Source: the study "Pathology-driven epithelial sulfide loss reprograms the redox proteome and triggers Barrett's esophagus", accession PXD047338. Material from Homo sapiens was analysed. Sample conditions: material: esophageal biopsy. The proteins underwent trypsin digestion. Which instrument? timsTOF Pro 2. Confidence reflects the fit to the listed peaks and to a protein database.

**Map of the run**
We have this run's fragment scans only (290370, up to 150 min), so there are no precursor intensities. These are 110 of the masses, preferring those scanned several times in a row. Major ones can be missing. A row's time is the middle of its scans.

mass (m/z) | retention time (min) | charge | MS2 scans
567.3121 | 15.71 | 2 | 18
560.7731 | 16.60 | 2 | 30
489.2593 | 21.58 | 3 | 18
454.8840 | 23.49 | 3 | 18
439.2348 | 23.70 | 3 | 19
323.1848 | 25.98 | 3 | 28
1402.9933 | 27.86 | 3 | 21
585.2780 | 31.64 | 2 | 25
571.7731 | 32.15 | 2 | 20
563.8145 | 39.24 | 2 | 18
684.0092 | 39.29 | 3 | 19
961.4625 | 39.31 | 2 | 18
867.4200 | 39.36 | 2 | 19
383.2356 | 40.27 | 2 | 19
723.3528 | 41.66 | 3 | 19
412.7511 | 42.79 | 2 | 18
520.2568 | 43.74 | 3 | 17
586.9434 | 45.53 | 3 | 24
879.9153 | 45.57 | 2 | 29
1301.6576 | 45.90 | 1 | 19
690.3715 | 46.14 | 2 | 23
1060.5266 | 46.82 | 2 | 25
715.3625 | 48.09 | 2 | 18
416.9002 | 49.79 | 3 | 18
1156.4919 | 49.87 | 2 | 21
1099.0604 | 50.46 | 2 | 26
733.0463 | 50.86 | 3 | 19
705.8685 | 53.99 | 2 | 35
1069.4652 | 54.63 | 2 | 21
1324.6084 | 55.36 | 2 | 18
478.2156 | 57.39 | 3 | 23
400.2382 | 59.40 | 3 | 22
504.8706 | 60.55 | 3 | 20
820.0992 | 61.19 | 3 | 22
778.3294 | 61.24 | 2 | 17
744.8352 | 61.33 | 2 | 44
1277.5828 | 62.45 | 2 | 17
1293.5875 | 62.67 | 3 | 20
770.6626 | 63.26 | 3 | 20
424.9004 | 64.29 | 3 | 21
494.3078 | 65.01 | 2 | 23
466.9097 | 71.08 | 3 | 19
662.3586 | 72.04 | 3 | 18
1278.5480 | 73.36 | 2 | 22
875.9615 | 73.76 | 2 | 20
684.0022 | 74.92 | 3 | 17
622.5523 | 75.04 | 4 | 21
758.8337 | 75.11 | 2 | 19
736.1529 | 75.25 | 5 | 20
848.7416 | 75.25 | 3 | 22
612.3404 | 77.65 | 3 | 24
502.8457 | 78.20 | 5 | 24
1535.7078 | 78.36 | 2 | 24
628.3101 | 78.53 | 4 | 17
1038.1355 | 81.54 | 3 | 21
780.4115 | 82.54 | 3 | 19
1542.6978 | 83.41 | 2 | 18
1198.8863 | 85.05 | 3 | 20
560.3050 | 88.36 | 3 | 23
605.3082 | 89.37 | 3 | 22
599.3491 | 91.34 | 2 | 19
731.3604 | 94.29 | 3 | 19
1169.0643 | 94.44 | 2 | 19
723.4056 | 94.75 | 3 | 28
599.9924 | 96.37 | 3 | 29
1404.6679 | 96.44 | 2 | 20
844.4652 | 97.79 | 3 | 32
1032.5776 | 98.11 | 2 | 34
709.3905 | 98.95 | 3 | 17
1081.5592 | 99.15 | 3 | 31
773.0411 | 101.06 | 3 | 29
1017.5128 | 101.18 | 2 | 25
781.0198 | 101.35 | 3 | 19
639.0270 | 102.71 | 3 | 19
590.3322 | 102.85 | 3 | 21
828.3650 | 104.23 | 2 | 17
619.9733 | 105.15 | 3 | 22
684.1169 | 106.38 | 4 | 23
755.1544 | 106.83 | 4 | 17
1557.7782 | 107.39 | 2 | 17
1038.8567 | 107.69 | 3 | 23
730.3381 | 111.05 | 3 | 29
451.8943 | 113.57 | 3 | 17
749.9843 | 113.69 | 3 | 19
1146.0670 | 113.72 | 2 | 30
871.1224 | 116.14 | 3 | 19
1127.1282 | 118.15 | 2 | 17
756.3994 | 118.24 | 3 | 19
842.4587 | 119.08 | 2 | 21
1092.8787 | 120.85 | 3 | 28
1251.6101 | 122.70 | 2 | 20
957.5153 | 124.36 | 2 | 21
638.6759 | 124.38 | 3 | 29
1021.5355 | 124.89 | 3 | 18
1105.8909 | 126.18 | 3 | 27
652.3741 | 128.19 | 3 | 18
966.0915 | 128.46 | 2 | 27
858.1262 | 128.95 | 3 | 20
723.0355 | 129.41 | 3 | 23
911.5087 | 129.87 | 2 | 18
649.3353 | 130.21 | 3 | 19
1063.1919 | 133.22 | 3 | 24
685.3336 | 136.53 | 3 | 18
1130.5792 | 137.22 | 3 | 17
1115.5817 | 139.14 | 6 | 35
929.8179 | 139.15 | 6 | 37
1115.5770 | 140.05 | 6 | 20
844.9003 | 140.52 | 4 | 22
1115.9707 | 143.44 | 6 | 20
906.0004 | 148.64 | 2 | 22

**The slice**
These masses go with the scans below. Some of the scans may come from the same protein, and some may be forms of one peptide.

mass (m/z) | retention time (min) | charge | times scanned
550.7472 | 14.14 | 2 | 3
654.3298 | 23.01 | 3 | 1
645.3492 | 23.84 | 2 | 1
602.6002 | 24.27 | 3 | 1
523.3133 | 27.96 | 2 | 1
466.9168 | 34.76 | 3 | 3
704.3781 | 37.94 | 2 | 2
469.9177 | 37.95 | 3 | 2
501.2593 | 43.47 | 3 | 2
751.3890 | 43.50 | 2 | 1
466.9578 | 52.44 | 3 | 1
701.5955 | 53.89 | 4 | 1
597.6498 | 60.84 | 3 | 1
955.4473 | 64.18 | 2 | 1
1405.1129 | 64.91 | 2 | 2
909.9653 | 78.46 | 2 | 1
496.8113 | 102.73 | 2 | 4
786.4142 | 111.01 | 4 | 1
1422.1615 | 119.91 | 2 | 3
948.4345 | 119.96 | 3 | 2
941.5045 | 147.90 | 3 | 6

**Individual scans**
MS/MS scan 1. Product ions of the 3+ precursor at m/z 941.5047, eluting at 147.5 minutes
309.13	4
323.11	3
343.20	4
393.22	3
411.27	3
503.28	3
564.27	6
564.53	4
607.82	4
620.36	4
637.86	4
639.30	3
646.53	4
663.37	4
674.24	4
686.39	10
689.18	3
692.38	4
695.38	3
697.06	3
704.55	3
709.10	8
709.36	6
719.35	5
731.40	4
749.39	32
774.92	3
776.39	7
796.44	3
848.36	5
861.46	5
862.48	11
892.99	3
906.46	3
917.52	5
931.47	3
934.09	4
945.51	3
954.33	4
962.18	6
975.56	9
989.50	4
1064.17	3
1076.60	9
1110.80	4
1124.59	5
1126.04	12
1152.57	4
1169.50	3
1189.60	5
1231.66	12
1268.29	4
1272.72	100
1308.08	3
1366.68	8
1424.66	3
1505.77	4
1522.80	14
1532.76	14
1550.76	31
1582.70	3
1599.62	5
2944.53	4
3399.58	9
Best match: GTGKW[Oxidation]TAISALEYGVPVTLIGEAVFAR
Confidence: 35%
Other possibilities: none in contention
Assignments:
393.22,y3
686.39,y13(2+)
692.38,y6
749.39,y7
796.44,y15(2+)
862.48,y8
917.52,y17(2+)
975.56,y9
989.50,b10
1076.60,y10
1272.72,y12
1532.76,b15-18
1550.76,b15

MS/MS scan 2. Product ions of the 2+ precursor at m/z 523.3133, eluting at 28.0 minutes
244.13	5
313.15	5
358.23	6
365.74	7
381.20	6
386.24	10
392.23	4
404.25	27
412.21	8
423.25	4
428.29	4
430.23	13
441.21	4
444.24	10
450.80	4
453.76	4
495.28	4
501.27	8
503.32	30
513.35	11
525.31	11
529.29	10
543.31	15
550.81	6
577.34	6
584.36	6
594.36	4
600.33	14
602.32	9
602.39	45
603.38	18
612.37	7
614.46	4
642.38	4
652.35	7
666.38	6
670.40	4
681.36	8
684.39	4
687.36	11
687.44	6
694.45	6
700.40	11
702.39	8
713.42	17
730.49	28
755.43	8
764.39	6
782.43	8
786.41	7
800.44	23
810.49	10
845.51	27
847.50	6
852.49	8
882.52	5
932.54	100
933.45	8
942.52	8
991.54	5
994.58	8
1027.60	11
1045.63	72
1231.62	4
Best match: LSDKVVASVK
Confidence: 99%
Other possibilities: none in contention
Assignments:
365.74,y7(2+)
386.24,y4-18
404.25,y4
423.25,y8(2+)
430.23,SDKV internal
444.24,b4
503.32,y5
525.31,b5-18
543.31,b5
602.39,y6
642.38,b6
713.42,b7
730.49,y7
782.43,b8-18
800.44,b8
845.51,y8
932.54,y9

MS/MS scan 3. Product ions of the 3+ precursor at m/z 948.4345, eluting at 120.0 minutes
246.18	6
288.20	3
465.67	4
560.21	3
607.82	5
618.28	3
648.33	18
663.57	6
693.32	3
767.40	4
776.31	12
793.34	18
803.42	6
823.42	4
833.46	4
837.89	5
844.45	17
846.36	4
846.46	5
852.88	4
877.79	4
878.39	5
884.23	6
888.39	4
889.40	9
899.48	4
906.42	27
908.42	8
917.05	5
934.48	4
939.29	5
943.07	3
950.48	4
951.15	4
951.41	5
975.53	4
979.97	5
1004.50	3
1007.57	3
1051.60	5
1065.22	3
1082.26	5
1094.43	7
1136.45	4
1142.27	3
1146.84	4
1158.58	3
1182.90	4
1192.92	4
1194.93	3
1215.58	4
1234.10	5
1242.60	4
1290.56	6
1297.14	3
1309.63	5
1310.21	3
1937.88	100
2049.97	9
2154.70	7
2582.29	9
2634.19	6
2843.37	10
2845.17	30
Best match: SSEM[Dioxidation]NVLIPTEGGDFNEFPVPEQFK
Confidence: 40%
Other possibilities: none in contention
Assignments:
648.33,y5
776.31,b7-17
793.34,b7
844.45,y7
889.40,b8-17
906.42,b8
1937.88,y17

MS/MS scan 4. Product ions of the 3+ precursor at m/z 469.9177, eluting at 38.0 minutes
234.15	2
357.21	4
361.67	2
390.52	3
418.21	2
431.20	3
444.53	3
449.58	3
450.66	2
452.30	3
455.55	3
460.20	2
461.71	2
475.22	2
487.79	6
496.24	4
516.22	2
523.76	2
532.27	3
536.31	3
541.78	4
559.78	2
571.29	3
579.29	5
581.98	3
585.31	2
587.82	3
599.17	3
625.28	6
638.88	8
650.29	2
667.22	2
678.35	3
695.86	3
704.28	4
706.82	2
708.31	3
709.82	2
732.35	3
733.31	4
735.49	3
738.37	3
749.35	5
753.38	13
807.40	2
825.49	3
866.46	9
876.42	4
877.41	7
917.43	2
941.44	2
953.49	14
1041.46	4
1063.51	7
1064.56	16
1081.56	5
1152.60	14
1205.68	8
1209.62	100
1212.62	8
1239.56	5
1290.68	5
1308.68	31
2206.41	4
Best match: VVGAQSLKEM[Dioxidation]VSK
Confidence: 90%
Other possibilities: none in contention
Assignments:
234.15,y2
496.24,y4
532.27,y9-18(2+)
579.29,b11-17(2+)
587.82,b11(2+)
625.28,y5
753.38,y6
866.46,y7
953.49,y8
1081.56,y9
1152.60,y10
1209.62,y11
1290.68,y12-18
1308.68,y12

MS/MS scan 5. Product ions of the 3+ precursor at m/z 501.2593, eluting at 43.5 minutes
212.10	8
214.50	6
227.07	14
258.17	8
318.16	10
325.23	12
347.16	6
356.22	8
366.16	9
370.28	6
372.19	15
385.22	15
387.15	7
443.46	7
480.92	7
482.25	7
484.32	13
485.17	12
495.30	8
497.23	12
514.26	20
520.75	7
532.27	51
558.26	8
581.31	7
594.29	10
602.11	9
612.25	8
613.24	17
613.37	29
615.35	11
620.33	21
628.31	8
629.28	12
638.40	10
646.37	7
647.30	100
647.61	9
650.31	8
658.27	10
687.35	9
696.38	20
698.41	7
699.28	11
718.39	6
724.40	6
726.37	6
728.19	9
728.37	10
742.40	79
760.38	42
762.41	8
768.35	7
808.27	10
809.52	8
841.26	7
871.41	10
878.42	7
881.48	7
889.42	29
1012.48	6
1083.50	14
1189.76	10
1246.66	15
Best match: KLEELELDEQQK
Confidence: 90%
Other possibilities: none in contention
Assignments:
356.22,LEL internal
385.22,y3-18
482.25,b4-18
514.26,y4-18
532.27,y4
629.28,y5-18
647.30,y5
687.35,y11(2+)
742.40,b6
760.38,y6
871.41,y7-18
889.42,y7

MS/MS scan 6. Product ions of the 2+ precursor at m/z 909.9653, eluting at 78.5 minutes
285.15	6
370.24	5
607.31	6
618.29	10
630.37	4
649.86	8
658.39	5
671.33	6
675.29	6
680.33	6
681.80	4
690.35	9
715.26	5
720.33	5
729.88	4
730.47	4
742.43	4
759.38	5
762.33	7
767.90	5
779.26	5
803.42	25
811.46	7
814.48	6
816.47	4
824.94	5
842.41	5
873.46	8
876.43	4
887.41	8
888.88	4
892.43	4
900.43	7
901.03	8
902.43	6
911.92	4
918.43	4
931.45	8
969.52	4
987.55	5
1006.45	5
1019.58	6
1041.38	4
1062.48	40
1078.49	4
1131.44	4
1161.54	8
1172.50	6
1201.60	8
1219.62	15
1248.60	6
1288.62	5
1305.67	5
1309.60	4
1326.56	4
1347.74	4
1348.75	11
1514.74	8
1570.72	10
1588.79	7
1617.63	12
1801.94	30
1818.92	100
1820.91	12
Best match: AK[Formyl]GILFVGSGVSGGEEGAR
Confidence: 25%
Other possibilities: [Formyl]-AKGILFVGSGVSGGEEGAR (5%)
Assignments for the first candidate:
618.29,y6
658.39,b6
675.29,y7
759.38,y16-17(2+)
762.33,y8
767.90,y16(2+)
814.48,b8
900.43,y10-18
918.43,y10
1062.48,y12
1161.54,y13
1818.92,precursor

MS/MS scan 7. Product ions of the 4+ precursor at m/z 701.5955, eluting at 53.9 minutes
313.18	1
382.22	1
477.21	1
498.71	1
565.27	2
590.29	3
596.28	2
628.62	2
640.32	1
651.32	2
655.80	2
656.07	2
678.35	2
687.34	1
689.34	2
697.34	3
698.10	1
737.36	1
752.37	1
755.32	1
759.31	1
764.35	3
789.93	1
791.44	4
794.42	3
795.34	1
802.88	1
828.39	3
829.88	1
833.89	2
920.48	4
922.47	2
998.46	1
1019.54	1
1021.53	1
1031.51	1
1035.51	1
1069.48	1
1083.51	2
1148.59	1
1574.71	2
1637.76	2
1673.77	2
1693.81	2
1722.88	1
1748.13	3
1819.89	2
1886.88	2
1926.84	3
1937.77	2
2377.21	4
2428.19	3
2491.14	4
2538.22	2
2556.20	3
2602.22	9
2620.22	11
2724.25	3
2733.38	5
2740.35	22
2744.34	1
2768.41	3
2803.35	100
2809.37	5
Best match: AIQDHLLEVEQSKDQM[Oxidation]EKEM[Oxidation]LEK
Confidence: 90%
Other possibilities: none in contention
Assignments:
313.18,b3
565.27,b5
628.62,y15(3+)
678.35,b6
697.34,precursor-17(4+)
764.35,y12(2+)
791.44,b7
828.39,y13(2+)
920.48,b8
922.47,y7
998.46,y16-17(2+)
1019.54,b9
1069.48,y8
1148.59,b10
1637.76,y13-18
2491.14,y20
2602.22,y21-17
2803.35,precursor

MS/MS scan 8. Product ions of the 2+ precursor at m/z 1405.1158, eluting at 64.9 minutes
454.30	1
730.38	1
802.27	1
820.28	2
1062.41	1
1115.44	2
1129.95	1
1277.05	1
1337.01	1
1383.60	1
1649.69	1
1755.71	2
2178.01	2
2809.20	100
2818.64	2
Best match: EEEEDSTIEASDQVSDDTVEM[Oxidation]PLPK
Confidence: 90%
Other possibilities: none in contention
Assignments:
454.30,y4
730.38,y6
802.27,b7-18
820.28,b7
1062.41,b9
1115.44,b10-18
1649.69,b15
2178.01,y20
2809.20,precursor

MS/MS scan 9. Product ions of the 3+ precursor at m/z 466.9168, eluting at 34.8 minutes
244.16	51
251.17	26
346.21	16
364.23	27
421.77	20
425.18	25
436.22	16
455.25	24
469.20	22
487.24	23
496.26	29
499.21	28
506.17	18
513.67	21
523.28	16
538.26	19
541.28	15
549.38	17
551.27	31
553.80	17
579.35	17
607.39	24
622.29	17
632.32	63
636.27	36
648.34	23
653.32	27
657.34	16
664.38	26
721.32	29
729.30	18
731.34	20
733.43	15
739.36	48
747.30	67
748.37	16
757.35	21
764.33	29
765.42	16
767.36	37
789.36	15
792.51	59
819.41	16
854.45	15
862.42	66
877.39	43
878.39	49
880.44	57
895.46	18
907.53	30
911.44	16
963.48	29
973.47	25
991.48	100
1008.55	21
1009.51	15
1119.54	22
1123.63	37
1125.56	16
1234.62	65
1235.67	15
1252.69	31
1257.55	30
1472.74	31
Best match: FQDTDGKHLLPK
Confidence: 90%
Other possibilities: none in contention
Assignments:
244.16,y2
553.80,y10-17(2+)
607.39,y5
792.51,y7
907.53,y8
1123.63,y10
1234.62,b11-18

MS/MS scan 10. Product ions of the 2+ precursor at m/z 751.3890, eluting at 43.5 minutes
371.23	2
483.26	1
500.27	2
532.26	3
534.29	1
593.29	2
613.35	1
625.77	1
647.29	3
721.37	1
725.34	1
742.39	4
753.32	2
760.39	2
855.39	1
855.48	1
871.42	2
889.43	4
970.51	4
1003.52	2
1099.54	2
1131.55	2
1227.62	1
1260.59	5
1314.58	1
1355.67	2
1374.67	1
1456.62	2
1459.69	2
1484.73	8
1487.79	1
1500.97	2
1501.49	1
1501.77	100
Same neutral mass as scan 5, in a different charge state and at about the same time. The peaks in common include scan 5's b6, y4, y5, y6 and y7.
Best match: KLEELELDEQQK
Confidence: 99%
Other possibilities: none in contention
Assignments:
371.23,b3
500.27,b4
532.26,y4
613.35,b5
647.29,y5
742.39,b6
760.39,y6
855.48,b7
871.42,y7-18
889.43,y7
970.51,b8
1099.54,b9
1131.55,y9
1227.62,b10
1260.59,y10
1355.67,b11
1501.77,precursor

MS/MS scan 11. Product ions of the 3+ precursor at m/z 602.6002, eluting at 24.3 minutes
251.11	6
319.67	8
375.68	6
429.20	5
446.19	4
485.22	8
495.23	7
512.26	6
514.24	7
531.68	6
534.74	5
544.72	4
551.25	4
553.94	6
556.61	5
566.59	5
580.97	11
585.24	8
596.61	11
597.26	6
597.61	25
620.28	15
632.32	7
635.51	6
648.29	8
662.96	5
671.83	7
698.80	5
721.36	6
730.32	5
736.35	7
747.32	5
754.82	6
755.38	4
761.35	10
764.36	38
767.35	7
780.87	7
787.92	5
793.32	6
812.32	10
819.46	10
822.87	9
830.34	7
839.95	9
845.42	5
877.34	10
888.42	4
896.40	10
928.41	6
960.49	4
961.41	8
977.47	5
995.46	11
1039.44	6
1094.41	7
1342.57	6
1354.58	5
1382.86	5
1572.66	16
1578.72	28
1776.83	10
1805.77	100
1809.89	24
Best match: YDGKW[Dioxidation]EVEEM[Oxidation]KESK
Confidence: 85%
Other possibilities: none in contention
Assignments:
251.11,a2
446.19,b4-18
596.61,precursor-18(3+)
764.36,y12(2+)
767.35,y6
793.32,b6-18
830.34,b13(2+)
896.40,y7
977.47,y8-18
995.46,y8
1039.44,b8
1342.57,y10
1572.66,b12
1578.72,y13-64
1805.77,precursor

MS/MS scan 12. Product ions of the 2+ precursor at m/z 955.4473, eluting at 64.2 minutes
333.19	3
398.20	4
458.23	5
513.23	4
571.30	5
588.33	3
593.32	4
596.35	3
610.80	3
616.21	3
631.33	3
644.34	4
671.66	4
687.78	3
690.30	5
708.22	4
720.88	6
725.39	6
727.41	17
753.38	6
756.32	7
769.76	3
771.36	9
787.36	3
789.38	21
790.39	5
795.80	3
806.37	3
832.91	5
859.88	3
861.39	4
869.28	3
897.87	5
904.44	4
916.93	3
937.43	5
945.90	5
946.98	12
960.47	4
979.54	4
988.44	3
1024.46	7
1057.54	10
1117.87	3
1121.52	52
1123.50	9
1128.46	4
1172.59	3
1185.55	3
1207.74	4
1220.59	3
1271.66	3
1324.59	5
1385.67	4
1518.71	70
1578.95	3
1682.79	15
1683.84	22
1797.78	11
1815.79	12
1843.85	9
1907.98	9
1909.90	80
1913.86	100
Best match: IYDPGGSVPSGEASAAFER
Confidence: 90%
Other possibilities: none in contention
Assignments:
398.20,PGGSV internal
610.80,y12(2+)
690.30,b7
771.36,b8-18
789.38,b8
937.43,y9
1024.46,y10
1121.52,y11
1220.59,y12
1518.71,y16
1909.90,precursor

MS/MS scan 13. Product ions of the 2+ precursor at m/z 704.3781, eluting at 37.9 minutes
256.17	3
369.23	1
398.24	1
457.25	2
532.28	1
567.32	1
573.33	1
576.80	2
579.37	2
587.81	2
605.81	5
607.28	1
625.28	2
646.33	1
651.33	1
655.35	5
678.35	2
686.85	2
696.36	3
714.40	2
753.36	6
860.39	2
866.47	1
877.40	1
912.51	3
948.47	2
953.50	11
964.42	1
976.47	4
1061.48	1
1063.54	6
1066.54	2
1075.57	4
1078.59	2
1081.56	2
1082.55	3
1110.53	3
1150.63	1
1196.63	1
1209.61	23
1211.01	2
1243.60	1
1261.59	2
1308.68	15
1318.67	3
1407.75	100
The same neutral mass as scan 4, in a different charge state and at about the same time. The peaks in common include that scan's b11(2+), y5, y7, y8, y9, y11 and y12.
Best match: VVGAQSLKEM[Dioxidation]VSK
Confidence: 85%
Other possibilities: none in contention
Assignments:
256.17,b3
532.28,y9-18(2+)
576.80,y10(2+)
587.81,b11(2+)
607.28,y5-18
625.28,y5
646.33,y12-17(2+)
866.47,y7
912.51,b9
953.50,y8
1063.54,y9-18
1075.57,b10
1081.56,y9
1209.61,y11
1308.68,y12
1407.75,precursor

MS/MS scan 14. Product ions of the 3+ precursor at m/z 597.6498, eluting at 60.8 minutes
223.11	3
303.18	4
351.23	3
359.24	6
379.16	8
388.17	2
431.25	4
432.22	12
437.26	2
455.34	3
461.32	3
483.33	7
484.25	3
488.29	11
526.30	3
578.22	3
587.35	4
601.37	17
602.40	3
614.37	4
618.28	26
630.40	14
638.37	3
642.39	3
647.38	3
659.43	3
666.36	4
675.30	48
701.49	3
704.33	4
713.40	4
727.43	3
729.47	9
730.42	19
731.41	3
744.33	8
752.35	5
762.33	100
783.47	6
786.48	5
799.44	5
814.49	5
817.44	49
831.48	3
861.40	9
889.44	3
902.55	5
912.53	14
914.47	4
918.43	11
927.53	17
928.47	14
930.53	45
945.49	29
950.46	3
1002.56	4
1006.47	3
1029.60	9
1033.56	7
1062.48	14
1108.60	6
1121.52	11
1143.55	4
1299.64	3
Best match: AKGILFVGSGVSGGEEGAR
Confidence: 99%
Other possibilities: none in contention
Assignments:
303.18,y3
432.22,y4
437.26,b9(2+)
483.33,b5
602.40,a6
618.28,y6
630.40,b6
675.30,y7
729.47,b7
744.33,y8-18
762.33,y8
786.48,b8
861.40,y9
902.55,a10
912.53,b10-18
918.43,y10
930.53,b10
1029.60,b11
1062.48,y12
1143.55,y13-18
Likely also present: SYQSELEALR/2 at m/z 598.30, with y3 359.24, b3 379.16, y5 601.37, y7 817.44, y8 945.49

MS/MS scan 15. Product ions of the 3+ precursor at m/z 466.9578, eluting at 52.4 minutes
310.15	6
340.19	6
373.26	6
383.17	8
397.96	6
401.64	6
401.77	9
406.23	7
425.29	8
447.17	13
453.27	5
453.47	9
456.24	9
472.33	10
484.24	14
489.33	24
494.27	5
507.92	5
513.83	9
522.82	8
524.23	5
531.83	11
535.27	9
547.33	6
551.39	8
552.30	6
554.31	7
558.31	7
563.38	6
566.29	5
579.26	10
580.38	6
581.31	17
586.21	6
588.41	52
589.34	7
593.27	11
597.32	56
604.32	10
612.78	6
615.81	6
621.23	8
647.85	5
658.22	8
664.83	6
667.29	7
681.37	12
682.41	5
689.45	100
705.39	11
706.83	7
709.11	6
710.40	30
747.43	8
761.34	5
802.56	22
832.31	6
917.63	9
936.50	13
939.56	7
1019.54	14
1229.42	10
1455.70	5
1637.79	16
Best match: KEPEIITVTLKK
Confidence: 90%
Other possibilities: none in contention
Assignments:
401.77,y7(2+)
406.23,b7(2+)
453.27,PEII internal
456.24,a4
484.24,b4
489.33,y4
513.83,y9-18(2+)
554.31,b10-17(2+)
588.41,y5
597.32,b5
682.41,a6
689.45,y6
710.40,b6

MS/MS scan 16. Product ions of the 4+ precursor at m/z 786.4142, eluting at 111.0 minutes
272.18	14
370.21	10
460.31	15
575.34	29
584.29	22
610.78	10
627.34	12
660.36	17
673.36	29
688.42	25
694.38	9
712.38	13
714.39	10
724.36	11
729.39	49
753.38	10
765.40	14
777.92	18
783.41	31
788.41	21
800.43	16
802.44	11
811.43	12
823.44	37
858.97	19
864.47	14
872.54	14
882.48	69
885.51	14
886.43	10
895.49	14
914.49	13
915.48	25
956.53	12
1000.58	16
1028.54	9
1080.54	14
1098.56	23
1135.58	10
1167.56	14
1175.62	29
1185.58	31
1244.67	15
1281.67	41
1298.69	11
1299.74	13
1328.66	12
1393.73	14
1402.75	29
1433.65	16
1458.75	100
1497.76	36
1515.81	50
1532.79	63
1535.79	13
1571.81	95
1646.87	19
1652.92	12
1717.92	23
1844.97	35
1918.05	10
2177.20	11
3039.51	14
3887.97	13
Best match: LFNHLSAVSESIQALGW[Oxidation]VAM[Oxidation]APKPGPYVK
Confidence: 35%
Other possibilities: none in contention
Assignments:
370.21,QALG internal
584.29,b11-18(2+)
660.36,y6
712.38,b6
765.40,b7-18
783.41,b7
823.44,y15(2+)
858.97,y16(2+)
864.47,b8-18
882.48,b8
885.51,y8
1080.54,b10-18
1098.56,b10
1167.56,b11-18
1185.58,b11
1298.69,b12
1458.75,y13-17
1497.76,b14
1532.79,y14
1571.81,precursor(2+)
1652.92,y16-64
1844.97,y17

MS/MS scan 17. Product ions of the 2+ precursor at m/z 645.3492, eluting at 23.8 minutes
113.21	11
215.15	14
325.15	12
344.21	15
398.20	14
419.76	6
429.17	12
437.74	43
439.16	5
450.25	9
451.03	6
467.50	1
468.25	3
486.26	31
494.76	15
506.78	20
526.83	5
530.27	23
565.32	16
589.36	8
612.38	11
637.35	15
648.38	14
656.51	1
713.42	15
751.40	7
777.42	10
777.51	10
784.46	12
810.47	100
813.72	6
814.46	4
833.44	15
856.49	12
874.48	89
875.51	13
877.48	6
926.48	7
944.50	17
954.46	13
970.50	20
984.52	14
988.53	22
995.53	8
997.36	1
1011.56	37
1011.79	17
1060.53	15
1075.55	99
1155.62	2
Best match: TISNPEVVM[Oxidation]KR
Confidence: 99%
Other possibilities: none in contention
Assignments:
398.20,b4-18
437.74,y7(2+)
450.25,y3
494.76,y8(2+)
648.38,y5
713.42,y6-64
777.42,y6
810.47,y7-64
874.48,y7
970.50,y8-18
988.53,y8
1075.55,y9

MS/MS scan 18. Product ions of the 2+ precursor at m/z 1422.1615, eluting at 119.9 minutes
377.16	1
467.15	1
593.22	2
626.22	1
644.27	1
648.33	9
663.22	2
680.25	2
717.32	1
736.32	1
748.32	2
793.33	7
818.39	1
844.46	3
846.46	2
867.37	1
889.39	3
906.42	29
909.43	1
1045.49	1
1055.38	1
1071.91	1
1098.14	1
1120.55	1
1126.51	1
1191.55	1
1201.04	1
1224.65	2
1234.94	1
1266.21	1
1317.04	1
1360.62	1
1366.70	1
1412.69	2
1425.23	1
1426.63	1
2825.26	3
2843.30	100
Best match: SSEM[Dioxidation]NVLIPTEGGDFNEFPVPEQFK
Confidence: 35%
Other possibilities: none in contention
Assignments:
648.33,y5
663.22,b6-17
680.25,b6
793.33,b7
844.46,y7
889.39,b8-17
906.42,b8
1120.55,y9
2843.30,precursor

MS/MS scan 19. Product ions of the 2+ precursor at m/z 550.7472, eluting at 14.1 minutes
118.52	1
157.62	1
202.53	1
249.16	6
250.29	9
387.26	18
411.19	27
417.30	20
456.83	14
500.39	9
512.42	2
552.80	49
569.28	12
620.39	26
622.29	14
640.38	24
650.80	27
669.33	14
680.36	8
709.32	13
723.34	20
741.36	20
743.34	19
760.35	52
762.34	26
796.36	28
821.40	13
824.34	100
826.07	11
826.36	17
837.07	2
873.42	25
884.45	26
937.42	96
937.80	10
Best match: YLDSAM[Oxidation]QEK
Confidence: 99%
Other possibilities: none in contention
Assignments:
249.16,a2
622.29,y5
709.32,y6
760.35,y7-64
824.34,y7
937.42,y8

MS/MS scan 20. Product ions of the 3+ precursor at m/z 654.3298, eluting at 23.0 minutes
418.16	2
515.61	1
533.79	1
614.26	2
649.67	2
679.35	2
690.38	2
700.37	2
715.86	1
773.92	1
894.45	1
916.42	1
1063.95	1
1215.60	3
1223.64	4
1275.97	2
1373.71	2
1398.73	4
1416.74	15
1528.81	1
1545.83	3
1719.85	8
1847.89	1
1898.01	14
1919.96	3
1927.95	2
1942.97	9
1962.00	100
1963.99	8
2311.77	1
Best match: LQEDTDKANKQSSVLER
Confidence: 60%
Other possibilities: none in contention
Assignments:
679.35,y12-17(2+)
690.38,y6
1719.85,y15
1847.89,y16

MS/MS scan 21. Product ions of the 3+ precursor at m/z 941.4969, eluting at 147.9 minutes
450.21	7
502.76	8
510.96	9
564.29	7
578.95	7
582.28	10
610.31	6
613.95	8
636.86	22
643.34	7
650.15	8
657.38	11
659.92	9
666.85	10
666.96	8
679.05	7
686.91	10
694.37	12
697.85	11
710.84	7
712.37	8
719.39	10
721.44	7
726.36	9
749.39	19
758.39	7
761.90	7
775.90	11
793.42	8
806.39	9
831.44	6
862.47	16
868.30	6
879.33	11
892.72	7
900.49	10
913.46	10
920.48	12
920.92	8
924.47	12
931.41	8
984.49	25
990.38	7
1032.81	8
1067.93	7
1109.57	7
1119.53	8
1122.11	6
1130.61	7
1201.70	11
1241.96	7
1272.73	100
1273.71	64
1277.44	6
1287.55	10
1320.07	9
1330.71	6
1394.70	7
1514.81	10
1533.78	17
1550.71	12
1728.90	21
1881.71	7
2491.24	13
Best match: GTGKW[Oxidation]TAISALEYGVPVTLIGEAVFAR
Confidence: 35%
Other possibilities: none in contention
Assignments:
636.86,y12(2+)
697.85,b13(2+)
726.36,b14(2+)
749.39,y7
775.90,b15(2+)
831.44,b8
862.47,y8
924.47,b18(2+)
1130.61,b22(2+)
1272.73,y12
1394.70,b13
1533.78,b15-17
1728.90,b17-18

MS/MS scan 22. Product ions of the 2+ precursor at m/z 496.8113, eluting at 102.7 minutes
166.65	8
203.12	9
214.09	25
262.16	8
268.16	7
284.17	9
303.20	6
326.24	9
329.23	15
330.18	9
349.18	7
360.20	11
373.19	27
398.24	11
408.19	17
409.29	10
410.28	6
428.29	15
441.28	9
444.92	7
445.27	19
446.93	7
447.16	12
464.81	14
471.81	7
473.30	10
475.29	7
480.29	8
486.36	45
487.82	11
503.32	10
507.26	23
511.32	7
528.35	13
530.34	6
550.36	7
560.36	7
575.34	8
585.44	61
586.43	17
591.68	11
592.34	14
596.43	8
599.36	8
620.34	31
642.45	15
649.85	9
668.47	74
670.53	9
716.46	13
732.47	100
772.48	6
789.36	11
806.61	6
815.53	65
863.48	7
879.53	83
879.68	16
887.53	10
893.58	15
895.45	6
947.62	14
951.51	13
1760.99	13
Best match: LFM[Oxidation]VLLLK
Confidence: 99%
Other possibilities: none in contention
Assignments:
408.19,b3
464.81,precursor-64(2+)
486.36,y4
507.26,b4
620.34,b5
732.47,y6
879.53,y7

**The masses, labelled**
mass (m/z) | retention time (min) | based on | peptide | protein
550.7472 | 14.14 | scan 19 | YLDSAM[Oxidation]QEK | CLIC3
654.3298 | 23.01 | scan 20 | LQEDTDKANKQSSVLER (uncertain) | TPR, if the peptide is right
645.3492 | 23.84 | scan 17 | TISNPEVVM[Oxidation]KR | AFDN
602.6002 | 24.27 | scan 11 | YDGKW[Dioxidation]EVEEM[Oxidation]KESK | CANX
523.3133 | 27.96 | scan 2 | LSDKVVASVK | TPR
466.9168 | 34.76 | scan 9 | FQDTDGKHLLPK | PGD
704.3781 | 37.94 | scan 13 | VVGAQSLKEM[Dioxidation]VSK | PGD
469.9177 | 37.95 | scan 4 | VVGAQSLKEM[Dioxidation]VSK | PGD
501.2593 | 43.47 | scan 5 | KLEELELDEQQK | MAP2K2
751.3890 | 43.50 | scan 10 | KLEELELDEQQK | MAP2K2
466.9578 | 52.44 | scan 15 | KEPEIITVTLKK | AFDN
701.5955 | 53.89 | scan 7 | AIQDHLLEVEQSKDQM[Oxidation]EKEM[Oxidation]LEK | TPR
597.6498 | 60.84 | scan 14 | AKGILFVGSGVSGGEEGAR | PGD
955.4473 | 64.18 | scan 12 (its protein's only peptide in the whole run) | IYDPGGSVPSGEASAAFER | TNIP1 (rests on one peptide)
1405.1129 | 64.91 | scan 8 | EEEEDSTIEASDQVSDDTVEM[Oxidation]PLPK | TPR
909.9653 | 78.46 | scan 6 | AK[Formyl]GILFVGSGVSGGEEGAR (only a guess) | PGD, if the peptide is right
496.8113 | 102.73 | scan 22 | LFM[Oxidation]VLLLK | CLIC3
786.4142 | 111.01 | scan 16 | LFNHLSAVSESIQALGW[Oxidation]VAM[Oxidation]APKPGPYVK (only a guess) | CAP1, if the peptide is right
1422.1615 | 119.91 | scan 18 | SSEM[Dioxidation]NVLIPTEGGDFNEFPVPEQFK (only a guess) | CAP1, if the peptide is right
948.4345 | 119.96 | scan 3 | SSEM[Dioxidation]NVLIPTEGGDFNEFPVPEQFK (only a guess) | CAP1, if the peptide is right
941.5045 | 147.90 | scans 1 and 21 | GTGKW[Oxidation]TAISALEYGVPVTLIGEAVFAR (only a guess) | PGD, if the peptide is right

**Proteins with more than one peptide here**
- Scans 2, 7 and 8: 3 peptides of Nucleoprotein TPR (TPR, P12270). These scans cover residues 323-345, 1166-1175 and 1833-1857 of its 2363 residues. Scan 20 may belong here too.
- Scans 4, 9, 13 and 14: 3 peptides of 6-phosphogluconate dehydrogenase, decarboxylating (PGD, P52209). These scans cover residues 52-64, 118-136 and 242-253 of its 483 residues. Scans 1, 6 and 21 may belong here too.
- Scans 15 and 17: 2 peptides of Afadin (AFDN, P55196). These scans cover residues 214-224 and 1003-1014 of its 1824 residues.
- Scans 19 and 22: 2 peptides of Chloride intracellular channel protein 3 (CLIC3, O95833). These scans cover residues 28-35 and 205-213 of its 236 residues.